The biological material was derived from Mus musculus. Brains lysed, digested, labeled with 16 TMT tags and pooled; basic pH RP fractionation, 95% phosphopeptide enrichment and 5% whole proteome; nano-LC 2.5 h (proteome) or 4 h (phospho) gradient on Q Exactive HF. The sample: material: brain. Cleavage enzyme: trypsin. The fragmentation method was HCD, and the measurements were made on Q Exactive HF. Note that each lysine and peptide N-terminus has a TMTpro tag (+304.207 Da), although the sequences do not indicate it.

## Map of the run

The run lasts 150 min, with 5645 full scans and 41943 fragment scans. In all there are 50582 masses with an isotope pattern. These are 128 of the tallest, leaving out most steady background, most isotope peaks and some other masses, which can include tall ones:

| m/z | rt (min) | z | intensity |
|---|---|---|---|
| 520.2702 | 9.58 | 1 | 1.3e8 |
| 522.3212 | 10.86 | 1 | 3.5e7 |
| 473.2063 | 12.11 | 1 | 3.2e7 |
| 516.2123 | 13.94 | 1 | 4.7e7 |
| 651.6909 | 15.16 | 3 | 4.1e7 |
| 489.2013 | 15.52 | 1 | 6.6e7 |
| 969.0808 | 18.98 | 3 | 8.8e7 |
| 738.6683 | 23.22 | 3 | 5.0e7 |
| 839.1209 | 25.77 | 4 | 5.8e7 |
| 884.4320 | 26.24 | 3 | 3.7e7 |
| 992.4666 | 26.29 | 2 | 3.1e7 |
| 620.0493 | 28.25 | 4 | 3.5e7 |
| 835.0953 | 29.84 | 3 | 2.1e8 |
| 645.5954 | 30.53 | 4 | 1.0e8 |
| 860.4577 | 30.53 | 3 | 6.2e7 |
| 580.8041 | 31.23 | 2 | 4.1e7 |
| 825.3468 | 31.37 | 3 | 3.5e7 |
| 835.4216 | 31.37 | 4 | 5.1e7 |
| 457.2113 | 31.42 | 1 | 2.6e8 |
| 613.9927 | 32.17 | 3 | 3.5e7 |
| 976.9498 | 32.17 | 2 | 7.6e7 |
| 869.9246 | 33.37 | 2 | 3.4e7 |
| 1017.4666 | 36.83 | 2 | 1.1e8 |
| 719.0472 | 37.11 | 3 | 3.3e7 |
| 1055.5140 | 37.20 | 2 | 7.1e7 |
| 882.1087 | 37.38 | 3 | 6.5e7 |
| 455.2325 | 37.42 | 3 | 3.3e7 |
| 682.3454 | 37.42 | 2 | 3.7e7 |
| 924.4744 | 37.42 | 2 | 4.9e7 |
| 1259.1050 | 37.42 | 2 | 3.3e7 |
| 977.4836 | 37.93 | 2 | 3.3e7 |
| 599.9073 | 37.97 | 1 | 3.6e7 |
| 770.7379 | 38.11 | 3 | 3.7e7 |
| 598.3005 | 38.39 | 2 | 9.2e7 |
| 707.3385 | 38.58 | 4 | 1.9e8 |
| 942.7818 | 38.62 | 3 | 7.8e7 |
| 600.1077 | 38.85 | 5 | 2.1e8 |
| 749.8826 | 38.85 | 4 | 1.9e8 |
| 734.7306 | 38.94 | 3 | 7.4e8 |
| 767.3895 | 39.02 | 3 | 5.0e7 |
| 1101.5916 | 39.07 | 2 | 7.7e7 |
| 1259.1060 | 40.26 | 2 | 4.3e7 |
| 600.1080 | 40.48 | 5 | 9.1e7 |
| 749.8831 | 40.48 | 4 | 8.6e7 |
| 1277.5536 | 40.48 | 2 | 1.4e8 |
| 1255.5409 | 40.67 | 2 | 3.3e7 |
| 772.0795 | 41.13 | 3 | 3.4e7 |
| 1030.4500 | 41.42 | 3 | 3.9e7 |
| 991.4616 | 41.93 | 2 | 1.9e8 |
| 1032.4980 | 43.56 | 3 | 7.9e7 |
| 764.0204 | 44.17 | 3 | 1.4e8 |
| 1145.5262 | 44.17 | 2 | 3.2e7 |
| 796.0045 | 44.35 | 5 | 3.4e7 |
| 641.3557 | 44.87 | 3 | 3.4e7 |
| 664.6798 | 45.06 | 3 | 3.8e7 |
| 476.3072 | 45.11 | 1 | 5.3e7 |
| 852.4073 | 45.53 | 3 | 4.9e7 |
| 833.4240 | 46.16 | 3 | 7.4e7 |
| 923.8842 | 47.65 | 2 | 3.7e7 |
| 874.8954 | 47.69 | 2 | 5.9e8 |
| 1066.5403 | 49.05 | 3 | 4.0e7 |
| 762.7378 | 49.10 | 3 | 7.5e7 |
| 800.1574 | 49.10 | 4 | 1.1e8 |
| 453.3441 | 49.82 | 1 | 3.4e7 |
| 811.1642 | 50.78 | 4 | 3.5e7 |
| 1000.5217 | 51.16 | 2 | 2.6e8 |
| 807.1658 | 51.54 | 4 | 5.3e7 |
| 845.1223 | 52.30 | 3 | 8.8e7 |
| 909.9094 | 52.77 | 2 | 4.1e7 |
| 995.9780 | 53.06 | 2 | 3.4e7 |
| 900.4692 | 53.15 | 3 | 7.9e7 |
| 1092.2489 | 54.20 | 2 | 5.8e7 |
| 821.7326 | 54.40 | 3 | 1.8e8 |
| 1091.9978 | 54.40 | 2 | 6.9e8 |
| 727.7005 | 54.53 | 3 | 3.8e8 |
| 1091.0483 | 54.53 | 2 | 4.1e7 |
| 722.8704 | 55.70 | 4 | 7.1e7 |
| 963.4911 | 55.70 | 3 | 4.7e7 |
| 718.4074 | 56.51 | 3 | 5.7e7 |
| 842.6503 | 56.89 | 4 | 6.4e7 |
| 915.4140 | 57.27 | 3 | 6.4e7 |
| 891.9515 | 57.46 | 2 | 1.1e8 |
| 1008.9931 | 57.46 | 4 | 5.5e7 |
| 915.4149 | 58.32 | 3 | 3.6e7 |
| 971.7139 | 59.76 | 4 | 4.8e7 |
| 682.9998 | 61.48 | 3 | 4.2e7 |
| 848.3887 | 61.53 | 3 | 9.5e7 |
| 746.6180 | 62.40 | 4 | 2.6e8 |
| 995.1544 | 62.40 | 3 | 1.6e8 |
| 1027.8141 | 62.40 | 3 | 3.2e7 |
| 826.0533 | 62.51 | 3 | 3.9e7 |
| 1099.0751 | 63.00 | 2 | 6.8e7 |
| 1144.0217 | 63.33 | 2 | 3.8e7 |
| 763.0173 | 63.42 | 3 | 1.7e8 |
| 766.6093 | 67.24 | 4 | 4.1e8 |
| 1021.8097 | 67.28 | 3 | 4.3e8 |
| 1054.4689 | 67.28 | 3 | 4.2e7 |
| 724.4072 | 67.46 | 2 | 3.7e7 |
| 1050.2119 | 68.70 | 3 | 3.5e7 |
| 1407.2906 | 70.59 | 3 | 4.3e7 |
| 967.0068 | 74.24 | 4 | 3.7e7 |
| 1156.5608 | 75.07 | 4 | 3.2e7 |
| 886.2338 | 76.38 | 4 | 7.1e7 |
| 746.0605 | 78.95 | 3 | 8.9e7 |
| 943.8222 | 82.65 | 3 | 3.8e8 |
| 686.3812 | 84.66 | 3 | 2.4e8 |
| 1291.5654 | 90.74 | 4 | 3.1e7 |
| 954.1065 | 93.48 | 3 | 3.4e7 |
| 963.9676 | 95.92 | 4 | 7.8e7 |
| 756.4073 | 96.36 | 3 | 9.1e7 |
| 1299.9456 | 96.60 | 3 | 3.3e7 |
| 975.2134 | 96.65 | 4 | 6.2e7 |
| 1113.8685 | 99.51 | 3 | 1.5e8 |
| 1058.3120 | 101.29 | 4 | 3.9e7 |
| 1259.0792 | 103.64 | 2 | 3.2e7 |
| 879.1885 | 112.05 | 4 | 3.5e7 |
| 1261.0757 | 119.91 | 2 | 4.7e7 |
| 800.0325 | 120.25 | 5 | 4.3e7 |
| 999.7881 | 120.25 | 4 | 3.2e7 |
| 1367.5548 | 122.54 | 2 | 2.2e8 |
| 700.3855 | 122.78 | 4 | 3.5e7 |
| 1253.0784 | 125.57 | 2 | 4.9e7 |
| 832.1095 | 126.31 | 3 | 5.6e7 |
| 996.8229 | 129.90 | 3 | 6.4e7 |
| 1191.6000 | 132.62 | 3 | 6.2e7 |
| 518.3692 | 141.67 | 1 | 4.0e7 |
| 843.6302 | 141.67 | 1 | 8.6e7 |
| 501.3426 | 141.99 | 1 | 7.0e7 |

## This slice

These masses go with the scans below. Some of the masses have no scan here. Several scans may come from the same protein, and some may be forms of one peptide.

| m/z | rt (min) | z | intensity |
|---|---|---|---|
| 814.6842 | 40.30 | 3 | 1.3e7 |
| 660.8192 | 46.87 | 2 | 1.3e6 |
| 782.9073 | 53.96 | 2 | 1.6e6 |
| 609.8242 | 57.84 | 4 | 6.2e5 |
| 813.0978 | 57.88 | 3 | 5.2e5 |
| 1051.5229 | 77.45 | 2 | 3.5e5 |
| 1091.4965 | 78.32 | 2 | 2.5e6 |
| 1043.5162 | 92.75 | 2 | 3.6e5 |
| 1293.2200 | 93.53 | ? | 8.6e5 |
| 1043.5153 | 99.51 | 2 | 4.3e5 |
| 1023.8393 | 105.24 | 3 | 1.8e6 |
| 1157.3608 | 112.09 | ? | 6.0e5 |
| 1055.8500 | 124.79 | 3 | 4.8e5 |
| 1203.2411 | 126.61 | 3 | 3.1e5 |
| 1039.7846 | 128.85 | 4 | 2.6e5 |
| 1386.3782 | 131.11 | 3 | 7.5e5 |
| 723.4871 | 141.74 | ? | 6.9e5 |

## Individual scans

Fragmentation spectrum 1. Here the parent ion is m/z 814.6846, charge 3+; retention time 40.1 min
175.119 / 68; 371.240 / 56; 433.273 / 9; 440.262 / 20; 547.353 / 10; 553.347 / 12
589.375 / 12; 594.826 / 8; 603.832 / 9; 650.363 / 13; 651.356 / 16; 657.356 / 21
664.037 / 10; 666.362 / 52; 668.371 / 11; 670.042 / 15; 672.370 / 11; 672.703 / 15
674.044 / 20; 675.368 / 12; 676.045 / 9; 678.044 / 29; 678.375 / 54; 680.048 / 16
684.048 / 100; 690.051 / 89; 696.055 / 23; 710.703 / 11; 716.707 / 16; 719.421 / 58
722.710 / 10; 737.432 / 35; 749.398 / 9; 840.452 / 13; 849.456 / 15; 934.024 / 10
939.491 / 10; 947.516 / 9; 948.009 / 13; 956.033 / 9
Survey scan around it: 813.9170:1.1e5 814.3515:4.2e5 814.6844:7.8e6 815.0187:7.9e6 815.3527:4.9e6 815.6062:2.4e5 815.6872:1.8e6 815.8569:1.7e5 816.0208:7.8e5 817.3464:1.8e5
Match: QRPYS(ph)SS(ph)RT(ph)PSIS(ph)PVR - less likely; else QRPY(ph)S(ph)SSRT(ph)PSIS(ph)PVR - less likely; else QRPYS(ph)S(ph)SRT(ph)PSIS(ph)PVR - less likely; else QRPY(ph)SS(ph)SRT(ph)PSIS(ph)PVR - less likely
Fragment matches for the leading candidate: 175.119: y1, 371.240: y3, 433.273: b1, 440.262: y4-H3PO4, 553.347: y5-H3PO4, 589.375: b2, 737.432: y7-H3PO4

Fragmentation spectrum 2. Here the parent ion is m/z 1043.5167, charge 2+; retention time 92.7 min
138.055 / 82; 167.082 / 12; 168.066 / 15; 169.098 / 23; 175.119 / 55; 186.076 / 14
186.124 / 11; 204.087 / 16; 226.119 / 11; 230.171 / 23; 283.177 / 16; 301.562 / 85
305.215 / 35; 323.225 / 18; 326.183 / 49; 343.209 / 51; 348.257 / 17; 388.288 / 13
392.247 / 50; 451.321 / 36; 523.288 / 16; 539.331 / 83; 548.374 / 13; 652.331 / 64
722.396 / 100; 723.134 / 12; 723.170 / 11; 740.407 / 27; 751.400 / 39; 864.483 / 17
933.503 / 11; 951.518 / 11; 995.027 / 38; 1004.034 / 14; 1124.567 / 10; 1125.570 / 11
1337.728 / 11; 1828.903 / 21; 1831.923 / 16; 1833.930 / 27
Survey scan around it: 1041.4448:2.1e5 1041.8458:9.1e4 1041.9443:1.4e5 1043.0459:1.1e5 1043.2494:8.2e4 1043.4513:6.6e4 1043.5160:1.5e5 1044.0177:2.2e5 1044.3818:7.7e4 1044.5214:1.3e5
Match: SMEVLSVTDGGS(ph)PVPAR - more likely than not; else SMEVLSVT(ph)DGGSPVPAR - less likely
Fragment matches for the leading candidate: 169.098: int(PA), 175.119: y1, 305.215: intact tag, 326.183: y3-NH3, 343.209: y3, 392.247: b1, 523.288: b2, 539.331: y5, 652.331: b3, 722.396: y8-H3PO4, 751.400: b4, 864.483: b5, 933.503: b6-H2O, 951.518: b6, 1124.567: y12-H3PO4, 1125.570: y12-H3PO4 isotope

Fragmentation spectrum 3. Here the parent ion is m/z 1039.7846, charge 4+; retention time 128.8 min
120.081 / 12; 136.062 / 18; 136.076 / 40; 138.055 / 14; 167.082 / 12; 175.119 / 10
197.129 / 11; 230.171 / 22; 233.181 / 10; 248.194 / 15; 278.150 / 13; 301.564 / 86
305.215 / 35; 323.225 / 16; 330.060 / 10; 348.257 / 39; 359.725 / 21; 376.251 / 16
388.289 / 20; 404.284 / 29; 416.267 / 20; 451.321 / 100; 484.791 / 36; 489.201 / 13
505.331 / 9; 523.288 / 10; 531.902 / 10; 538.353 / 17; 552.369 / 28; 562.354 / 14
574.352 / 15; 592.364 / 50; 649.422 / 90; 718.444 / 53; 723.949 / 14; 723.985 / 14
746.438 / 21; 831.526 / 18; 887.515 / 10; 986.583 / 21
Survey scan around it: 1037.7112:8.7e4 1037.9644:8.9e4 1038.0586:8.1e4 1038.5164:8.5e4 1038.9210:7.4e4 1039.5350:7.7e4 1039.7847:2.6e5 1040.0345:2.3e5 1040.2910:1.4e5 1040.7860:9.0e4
Match: VTSPPTVQSTISSS(ph)PIHQLSSTIGTYATLS(ph)PTK via the M+1 peak - less likely; else VTSPPTVQS(ph)TISSSPIHQLSSTIGTYATLS(ph)PTK via the M+1 peak - less likely; else VTSPPTVQSTISSSPIHQLS(ph)STIGTYATLS(ph)PTK via the M+1 peak - less likely; else VTSPPTVQSTISS(ph)SPIHQLSSTIGTYATLS(ph)PTK via the M+1 peak - less likely
Fragment matches for the leading candidate: 136.076: Y immonium, 305.215: intact tag, 359.725: y4-H3PO4^2, 404.284: b1, 416.267: y5-H3PO4^2, 451.321: y1, 505.331: b2, 523.288: int(PPTVQ), 552.369: y2, 574.352: b3-H2O, 592.364: b3, 649.422: y3, 718.444: y4-H3PO4, 831.526: y5-H3PO4, 887.515: b6, 986.583: b7

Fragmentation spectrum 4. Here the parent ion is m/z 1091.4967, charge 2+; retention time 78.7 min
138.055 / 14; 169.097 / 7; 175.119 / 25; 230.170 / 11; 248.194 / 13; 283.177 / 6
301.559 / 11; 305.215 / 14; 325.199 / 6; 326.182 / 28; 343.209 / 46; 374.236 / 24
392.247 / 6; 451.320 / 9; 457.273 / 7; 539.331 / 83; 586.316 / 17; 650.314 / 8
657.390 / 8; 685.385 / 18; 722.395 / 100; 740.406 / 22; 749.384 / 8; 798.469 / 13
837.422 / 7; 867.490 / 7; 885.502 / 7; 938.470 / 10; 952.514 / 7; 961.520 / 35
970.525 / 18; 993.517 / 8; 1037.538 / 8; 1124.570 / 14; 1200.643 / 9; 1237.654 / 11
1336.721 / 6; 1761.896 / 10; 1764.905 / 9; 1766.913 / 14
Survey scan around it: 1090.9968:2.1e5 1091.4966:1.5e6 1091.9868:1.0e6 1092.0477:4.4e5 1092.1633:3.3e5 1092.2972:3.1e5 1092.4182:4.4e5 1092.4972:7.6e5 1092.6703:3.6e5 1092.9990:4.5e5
Match: S(ph)M(ox)EVLSVTDGGS(ph)PVPAR - highly likely
Fragment matches: 169.097: int(PA), 175.119: y1, 305.215: intact tag, 325.199: y3-H2O, 326.182: y3-NH3, 343.209: y3, 539.331: y5, 650.314: b3-H3PO4, 722.395: y8-H3PO4, 749.384: b4-H3PO4, 837.422: y9-H3PO4, 938.470: y10-H3PO4, 1037.538: y11-H3PO4, 1124.570: y12-H3PO4, 1237.654: y13-H3PO4, 1336.721: y14-H3PO4

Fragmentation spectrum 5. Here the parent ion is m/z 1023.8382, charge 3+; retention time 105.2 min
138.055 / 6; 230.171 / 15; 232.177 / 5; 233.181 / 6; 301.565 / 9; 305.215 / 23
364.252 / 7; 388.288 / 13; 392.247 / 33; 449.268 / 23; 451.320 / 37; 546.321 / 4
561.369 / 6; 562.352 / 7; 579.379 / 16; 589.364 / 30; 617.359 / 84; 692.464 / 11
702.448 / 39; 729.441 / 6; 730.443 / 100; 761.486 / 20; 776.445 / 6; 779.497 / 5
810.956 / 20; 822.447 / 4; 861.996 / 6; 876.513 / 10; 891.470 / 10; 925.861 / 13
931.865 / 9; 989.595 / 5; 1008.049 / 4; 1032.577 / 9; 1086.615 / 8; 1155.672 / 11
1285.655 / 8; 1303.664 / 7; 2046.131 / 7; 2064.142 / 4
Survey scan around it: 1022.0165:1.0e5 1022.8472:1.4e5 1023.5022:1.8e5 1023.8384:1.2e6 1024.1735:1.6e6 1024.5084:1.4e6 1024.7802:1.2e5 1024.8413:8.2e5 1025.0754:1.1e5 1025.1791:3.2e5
Match: SGPALPPEGTLARS(ph)PS(ph)IDS(ph)IQK - highly likely
Fragment matches: 305.215: intact tag, 364.252: a1, 392.247: b1, 449.268: b2, 451.320: y1, 546.321: b3, 561.369: y2-H2O, 562.352: y2-NH3, 579.379: y2, 589.364: a4, 617.359: b4, 692.464: y3, 702.448: a5, 730.443: b5, 761.486: y4-H3PO4, 776.445: b13^2, 810.956: b14-H3PO4^2, 876.513: y5-H3PO4, 989.595: y6-H3PO4

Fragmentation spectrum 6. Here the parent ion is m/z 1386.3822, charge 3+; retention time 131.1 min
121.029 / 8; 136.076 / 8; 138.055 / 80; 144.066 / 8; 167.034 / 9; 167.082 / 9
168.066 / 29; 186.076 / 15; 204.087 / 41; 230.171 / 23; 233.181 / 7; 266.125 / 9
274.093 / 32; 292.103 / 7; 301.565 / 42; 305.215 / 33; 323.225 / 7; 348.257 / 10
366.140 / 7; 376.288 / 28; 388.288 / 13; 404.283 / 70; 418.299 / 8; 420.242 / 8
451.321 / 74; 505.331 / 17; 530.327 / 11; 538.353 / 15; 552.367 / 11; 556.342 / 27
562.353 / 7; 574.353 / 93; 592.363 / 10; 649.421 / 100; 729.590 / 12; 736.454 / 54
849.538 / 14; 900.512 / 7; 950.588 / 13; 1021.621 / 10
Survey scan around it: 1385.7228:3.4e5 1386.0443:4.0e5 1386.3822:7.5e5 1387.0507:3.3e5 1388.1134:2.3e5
Match: none found

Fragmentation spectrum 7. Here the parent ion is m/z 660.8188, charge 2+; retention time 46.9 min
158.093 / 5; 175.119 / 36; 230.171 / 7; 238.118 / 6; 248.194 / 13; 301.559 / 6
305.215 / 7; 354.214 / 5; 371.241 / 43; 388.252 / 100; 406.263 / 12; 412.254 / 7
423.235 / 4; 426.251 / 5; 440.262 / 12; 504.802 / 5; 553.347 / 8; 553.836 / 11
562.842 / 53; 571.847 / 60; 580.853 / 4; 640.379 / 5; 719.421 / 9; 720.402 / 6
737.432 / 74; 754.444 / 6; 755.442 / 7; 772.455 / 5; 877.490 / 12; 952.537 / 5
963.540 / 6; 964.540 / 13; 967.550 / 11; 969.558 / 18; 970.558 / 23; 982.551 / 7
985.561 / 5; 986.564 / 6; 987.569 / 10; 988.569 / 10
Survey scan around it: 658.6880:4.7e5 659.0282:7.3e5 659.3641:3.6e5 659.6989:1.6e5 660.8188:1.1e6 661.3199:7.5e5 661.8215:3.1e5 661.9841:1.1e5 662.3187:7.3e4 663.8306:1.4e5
Match: T(ph)PSIS(ph)PVR - highly likely
Fragment matches: 158.093: y1-NH3, 175.119: y1, 305.215: intact tag, 354.214: y3-NH3, 371.241: y3, 440.262: y4-H3PO4, 553.347: y5-H3PO4, 640.379: y6-H3PO4, 737.432: y7-H3PO4

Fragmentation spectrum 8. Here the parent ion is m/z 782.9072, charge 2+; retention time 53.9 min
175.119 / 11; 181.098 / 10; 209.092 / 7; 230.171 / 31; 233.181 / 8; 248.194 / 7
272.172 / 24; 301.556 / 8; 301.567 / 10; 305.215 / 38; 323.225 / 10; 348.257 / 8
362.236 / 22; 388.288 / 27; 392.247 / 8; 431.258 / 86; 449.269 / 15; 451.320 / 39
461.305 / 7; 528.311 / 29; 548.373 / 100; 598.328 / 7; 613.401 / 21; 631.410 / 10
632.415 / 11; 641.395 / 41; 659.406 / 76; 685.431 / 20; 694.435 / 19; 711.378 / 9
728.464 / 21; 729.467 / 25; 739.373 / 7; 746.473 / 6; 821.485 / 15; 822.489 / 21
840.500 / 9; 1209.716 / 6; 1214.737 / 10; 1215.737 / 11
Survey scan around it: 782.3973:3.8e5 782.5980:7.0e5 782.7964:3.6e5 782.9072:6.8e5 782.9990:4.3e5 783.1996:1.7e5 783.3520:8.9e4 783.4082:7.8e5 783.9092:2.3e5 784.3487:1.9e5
Match: GS(ph)PLPT(ph)PK - almost certain
Fragment matches: 305.215: intact tag, 362.236: b1, 431.258: b2-H3PO4, 451.320: y1, 528.311: b3-H3PO4, 548.373: y2, 631.410: y3-H3PO4, 641.395: b4-H3PO4, 711.378: y3-H2O, 728.464: y4-H3PO4, 739.373: b4

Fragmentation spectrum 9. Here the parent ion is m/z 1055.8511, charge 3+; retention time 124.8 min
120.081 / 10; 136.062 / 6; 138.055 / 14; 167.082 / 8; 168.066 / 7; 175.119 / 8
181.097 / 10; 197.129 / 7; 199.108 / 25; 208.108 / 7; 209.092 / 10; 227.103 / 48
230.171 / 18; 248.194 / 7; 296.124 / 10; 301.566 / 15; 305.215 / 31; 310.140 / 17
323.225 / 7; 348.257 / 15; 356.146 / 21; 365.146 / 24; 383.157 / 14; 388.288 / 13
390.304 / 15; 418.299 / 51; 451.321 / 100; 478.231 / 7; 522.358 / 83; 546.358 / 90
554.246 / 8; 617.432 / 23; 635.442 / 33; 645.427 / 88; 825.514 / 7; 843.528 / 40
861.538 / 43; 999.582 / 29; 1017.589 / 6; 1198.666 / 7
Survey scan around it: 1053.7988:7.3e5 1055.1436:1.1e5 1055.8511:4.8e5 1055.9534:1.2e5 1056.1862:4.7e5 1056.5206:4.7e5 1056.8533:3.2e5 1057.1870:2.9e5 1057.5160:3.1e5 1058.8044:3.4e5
Match: LQVPTPEEMSNLT(ph)PESS(ph)PELAK - about even; else LQVPTPEEMS(ph)NLTPESS(ph)PELAK - less likely; else LQVPTPEEMSNLT(ph)PES(ph)SPELAK - less likely
Fragment matches for the leading candidate: 181.097: int(PT-H2O), 197.129: int(VP), 199.108: int(PT), 209.092: int(PE-H2O), 227.103: int(PE), 305.215: intact tag, 356.146: int(PEE), 390.304: a1, 418.299: b1, 451.321: y1, 522.358: y2, 546.358: b2, 554.246: int(PTPEE), 617.432: a3, 635.442: y3, 645.427: b3, 825.514: b5-H2O, 843.528: b5, 861.538: y5, 1017.589: y7-H3PO4, 1198.666: b8

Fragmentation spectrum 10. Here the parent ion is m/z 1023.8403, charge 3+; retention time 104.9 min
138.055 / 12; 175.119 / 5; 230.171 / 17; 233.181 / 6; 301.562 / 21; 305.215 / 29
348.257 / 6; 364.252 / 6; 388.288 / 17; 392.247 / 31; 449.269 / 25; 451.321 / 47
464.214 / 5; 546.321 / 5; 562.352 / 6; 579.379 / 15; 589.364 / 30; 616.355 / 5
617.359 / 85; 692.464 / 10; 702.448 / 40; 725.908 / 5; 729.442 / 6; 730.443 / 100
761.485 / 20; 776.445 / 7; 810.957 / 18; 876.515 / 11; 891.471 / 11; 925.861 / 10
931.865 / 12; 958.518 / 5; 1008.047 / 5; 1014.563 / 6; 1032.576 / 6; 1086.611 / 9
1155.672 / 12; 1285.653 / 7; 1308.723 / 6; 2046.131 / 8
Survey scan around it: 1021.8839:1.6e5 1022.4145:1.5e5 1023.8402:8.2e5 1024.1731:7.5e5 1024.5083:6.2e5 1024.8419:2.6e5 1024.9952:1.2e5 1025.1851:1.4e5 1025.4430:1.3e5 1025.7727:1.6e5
The same precursor as scan 5 and at about the same time. Shared peaks include scan 5's b2, b3, b4, b5, b13^2, y1, y2 and y3.
Match: SGPALPPEGTLARS(ph)PS(ph)IDS(ph)IQK - highly likely
Fragment matches: 305.215: intact tag, 364.252: a1, 392.247: b1, 449.269: b2, 451.321: y1, 546.321: b3, 562.352: y2-NH3, 579.379: y2, 589.364: a4, 617.359: b4, 692.464: y3, 702.448: a5, 730.443: b5, 761.485: y4-H3PO4, 776.445: b13^2, 810.957: b14-H3PO4^2, 876.515: y5-H3PO4

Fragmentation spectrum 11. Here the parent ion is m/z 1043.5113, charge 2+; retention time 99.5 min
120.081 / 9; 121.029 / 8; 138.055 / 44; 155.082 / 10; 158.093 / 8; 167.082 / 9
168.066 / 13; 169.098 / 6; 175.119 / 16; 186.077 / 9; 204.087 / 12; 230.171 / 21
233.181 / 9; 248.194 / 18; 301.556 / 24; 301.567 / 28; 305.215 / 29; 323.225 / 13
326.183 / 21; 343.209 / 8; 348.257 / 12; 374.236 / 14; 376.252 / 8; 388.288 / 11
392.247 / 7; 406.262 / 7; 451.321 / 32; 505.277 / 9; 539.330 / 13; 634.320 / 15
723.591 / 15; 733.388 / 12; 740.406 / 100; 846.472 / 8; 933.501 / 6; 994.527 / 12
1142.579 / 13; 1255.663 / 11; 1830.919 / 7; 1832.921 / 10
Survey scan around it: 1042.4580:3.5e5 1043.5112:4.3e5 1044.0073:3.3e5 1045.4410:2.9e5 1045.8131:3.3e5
Compared with scan 4, this peptide measures about 95.97 Da lighter. The peaks in common include scan 4's y1, y3 and y5.
Match: S(ph)MEVLSVTDGGSPVPAR - almost certain
Fragment matches: 158.093: y1-NH3, 175.119: y1, 305.215: intact tag, 326.183: y3-NH3, 343.209: y3, 505.277: b2-H3PO4, 539.330: y5, 634.320: b3-H3PO4, 733.388: b4-H3PO4, 740.406: y8, 846.472: b5-H3PO4, 933.501: b6-H3PO4, 994.527: precursor-H3PO4^2, 1142.579: y12, 1255.663: y13

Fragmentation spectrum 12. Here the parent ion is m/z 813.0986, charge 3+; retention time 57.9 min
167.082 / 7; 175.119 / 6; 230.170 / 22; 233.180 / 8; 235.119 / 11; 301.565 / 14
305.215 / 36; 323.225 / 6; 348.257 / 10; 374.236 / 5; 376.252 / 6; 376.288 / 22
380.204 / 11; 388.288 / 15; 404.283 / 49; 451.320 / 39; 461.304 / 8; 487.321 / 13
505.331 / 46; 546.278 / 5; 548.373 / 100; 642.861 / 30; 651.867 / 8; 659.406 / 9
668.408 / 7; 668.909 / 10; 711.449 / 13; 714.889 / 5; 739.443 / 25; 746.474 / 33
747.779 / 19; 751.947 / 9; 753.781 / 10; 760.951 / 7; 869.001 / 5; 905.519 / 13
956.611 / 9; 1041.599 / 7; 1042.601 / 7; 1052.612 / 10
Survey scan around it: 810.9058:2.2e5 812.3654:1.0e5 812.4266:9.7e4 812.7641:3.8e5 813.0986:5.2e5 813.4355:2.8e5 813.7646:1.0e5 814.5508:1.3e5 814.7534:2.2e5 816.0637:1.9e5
Match: VTPHPS(ph)PRGS(ph)PLPTPK via the M+1 peak - highly likely
Fragment matches: 235.119: int(PH), 305.215: intact tag, 376.288: a1, 404.283: b1, 451.320: y1, 487.321: b2-H2O, 505.331: b2, 548.373: y2, 668.408: y10-H3PO4^2, 668.909: y10-H3PO4^2 isotope, 711.449: a4, 739.443: b4, 746.474: y4, 905.519: b6-H3PO4, 956.611: y6

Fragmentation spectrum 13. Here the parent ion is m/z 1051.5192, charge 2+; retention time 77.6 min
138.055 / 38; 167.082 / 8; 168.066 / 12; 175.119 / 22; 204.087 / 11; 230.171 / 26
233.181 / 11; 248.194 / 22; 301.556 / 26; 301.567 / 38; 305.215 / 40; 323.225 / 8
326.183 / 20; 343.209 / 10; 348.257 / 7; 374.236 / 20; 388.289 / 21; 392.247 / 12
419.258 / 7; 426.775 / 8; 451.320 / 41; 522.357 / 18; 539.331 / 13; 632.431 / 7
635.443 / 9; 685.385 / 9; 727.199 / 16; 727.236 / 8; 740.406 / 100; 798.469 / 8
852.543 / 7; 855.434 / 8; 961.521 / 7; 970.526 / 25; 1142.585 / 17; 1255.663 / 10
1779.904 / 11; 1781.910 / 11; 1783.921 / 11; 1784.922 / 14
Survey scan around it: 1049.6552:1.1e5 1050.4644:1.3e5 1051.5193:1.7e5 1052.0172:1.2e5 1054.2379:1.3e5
Against scan 4, this peptide measures about 79.95 Da lighter. Recurring here: scan 4's y1, y3 and y5.
Match: S(ph)M(ox)EVLSVTDGGSPVPAR - highly likely
Fragment matches: 175.119: y1, 305.215: intact tag, 326.183: y3-NH3, 343.209: y3, 539.331: y5, 740.406: y8, 855.434: y9, 1142.585: y12, 1255.663: y13

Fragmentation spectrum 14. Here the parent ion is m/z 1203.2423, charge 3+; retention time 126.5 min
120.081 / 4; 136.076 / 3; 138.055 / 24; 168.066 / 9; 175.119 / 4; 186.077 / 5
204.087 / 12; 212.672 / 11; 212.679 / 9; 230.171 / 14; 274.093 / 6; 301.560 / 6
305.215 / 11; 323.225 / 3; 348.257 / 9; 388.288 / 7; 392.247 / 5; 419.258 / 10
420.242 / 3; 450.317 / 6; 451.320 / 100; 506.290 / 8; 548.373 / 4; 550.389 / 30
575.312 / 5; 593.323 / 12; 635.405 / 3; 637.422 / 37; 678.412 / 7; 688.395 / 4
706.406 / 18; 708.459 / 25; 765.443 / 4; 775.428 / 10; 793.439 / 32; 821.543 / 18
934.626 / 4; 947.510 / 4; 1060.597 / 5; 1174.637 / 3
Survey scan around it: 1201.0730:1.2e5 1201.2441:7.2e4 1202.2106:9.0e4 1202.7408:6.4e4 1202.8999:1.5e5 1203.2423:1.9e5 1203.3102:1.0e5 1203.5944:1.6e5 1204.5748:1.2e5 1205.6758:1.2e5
Match: no reliable match

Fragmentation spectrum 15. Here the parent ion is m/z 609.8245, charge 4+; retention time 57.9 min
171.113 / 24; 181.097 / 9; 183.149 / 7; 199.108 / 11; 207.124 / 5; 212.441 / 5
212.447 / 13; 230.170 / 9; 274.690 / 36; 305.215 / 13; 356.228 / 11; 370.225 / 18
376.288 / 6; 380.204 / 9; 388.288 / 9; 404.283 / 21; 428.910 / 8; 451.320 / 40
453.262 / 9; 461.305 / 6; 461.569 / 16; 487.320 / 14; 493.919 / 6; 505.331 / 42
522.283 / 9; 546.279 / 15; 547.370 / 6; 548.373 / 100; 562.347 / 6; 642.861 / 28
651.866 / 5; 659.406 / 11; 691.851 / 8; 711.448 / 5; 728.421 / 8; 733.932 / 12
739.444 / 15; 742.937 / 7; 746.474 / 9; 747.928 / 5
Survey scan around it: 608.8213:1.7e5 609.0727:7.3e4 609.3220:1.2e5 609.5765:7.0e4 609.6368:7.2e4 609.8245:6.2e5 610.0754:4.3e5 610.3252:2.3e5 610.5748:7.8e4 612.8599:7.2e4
Match: VTPHPS(ph)PRGS(ph)PLPTPK - highly likely; else VTPHPS(ph)PRGSPLPT(ph)PK - less likely
Fragment matches for the leading candidate: 171.113: int(TP-CO), 181.097: int(TP-H2O), 199.108: int(TP), 274.690: y2^2, 305.215: intact tag, 370.225: b4^2, 376.288: a1, 404.283: b1, 451.320: y1, 453.262: b6-H3PO4^2, 487.320: b2-H2O, 505.331: b2, 548.373: y2, 691.851: b10-H3PO4^2, 711.448: a4, 739.444: b4, 746.474: y4

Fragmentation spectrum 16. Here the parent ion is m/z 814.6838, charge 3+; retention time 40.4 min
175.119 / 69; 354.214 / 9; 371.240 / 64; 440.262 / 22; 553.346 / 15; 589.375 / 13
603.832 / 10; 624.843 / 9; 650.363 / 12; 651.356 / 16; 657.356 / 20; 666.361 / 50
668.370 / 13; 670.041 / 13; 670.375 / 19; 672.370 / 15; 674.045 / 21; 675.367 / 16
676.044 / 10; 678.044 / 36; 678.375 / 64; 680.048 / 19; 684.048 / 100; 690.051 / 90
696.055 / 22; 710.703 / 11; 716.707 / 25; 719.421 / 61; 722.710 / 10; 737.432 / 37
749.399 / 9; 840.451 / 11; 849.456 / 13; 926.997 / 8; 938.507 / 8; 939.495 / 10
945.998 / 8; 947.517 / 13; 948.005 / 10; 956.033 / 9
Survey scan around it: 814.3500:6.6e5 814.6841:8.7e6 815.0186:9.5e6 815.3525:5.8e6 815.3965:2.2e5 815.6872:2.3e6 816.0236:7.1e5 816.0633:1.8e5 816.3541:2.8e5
Match: QRPY(ph)S(ph)SSRT(ph)PSIS(ph)PVR - less likely; else QRPYS(ph)S(ph)SRT(ph)PSIS(ph)PVR - less likely; else QRPYS(ph)SS(ph)RT(ph)PSIS(ph)PVR - less likely; else QRPY(ph)SS(ph)SRT(ph)PSIS(ph)PVR - less likely
Fragment matches for the leading candidate: 175.119: y1, 354.214: y3-NH3, 371.240: y3, 440.262: y4-H3PO4, 553.346: y5-H3PO4, 589.375: b2, 737.432: y7-H3PO4

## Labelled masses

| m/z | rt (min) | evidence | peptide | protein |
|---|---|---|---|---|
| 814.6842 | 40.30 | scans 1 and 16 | QRPY(ph)S(ph)SSRT(ph)PSIS(ph)PVR (only a guess) | Ctnnd2, if the peptide is right |
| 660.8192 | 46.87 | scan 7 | T(ph)PSIS(ph)PVR | Ctnnd2 |
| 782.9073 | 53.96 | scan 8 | GS(ph)PLPT(ph)PK | Brsk2 |
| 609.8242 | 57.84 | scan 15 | VTPHPS(ph)PRGS(ph)PLPTPK (site uncertain) | Brsk2 |
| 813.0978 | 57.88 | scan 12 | VTPHPS(ph)PRGS(ph)PLPTPK via the M+1 peak | Brsk2 |
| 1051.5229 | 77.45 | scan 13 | S(ph)M(ox)EVLSVTDGGSPVPAR | Brsk2 |
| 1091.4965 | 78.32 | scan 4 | S(ph)M(ox)EVLSVTDGGS(ph)PVPAR | Brsk2 |
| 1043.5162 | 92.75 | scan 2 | SMEVLSVTDGGS(ph)PVPAR (site uncertain) | Brsk2 |
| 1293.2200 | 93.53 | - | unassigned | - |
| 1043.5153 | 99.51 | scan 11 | S(ph)MEVLSVTDGGSPVPAR | Brsk2 |
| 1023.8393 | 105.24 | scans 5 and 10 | SGPALPPEGTLARS(ph)PS(ph)IDS(ph)IQK | Ctnnd2 |
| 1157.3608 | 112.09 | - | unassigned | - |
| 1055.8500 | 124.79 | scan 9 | LQVPTPEEMSNLT(ph)PESS(ph)PELAK (only a guess) | Brsk2, if the peptide is right |
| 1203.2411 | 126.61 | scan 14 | unassigned | - |
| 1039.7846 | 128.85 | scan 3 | VTSPPTVQSTISSS(ph)PIHQLSSTIGTYATLS(ph)PTK via the M+1 peak (only a guess) | Ctnnd2, if the peptide is right |
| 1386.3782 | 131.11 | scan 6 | unassigned | - |
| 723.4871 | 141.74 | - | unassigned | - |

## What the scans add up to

- Scans 2, 4, 8, 11, 12, 13 and 15: 3 peptides of Serine/threonine-protein kinase BRSK2 (Brsk2, Q69Z98). These scans cover residues 383-399 and 431-446 of its 735 residues. Scan 9 may belong here too.
- Scans 5, 7 and 10: 2 peptides of Catenin delta-2 (Ctnnd2, O35927). These scans cover residues 516-537 and 1078-1085 of its 1247 residues. Scans 1, 3 and 16 may belong here too.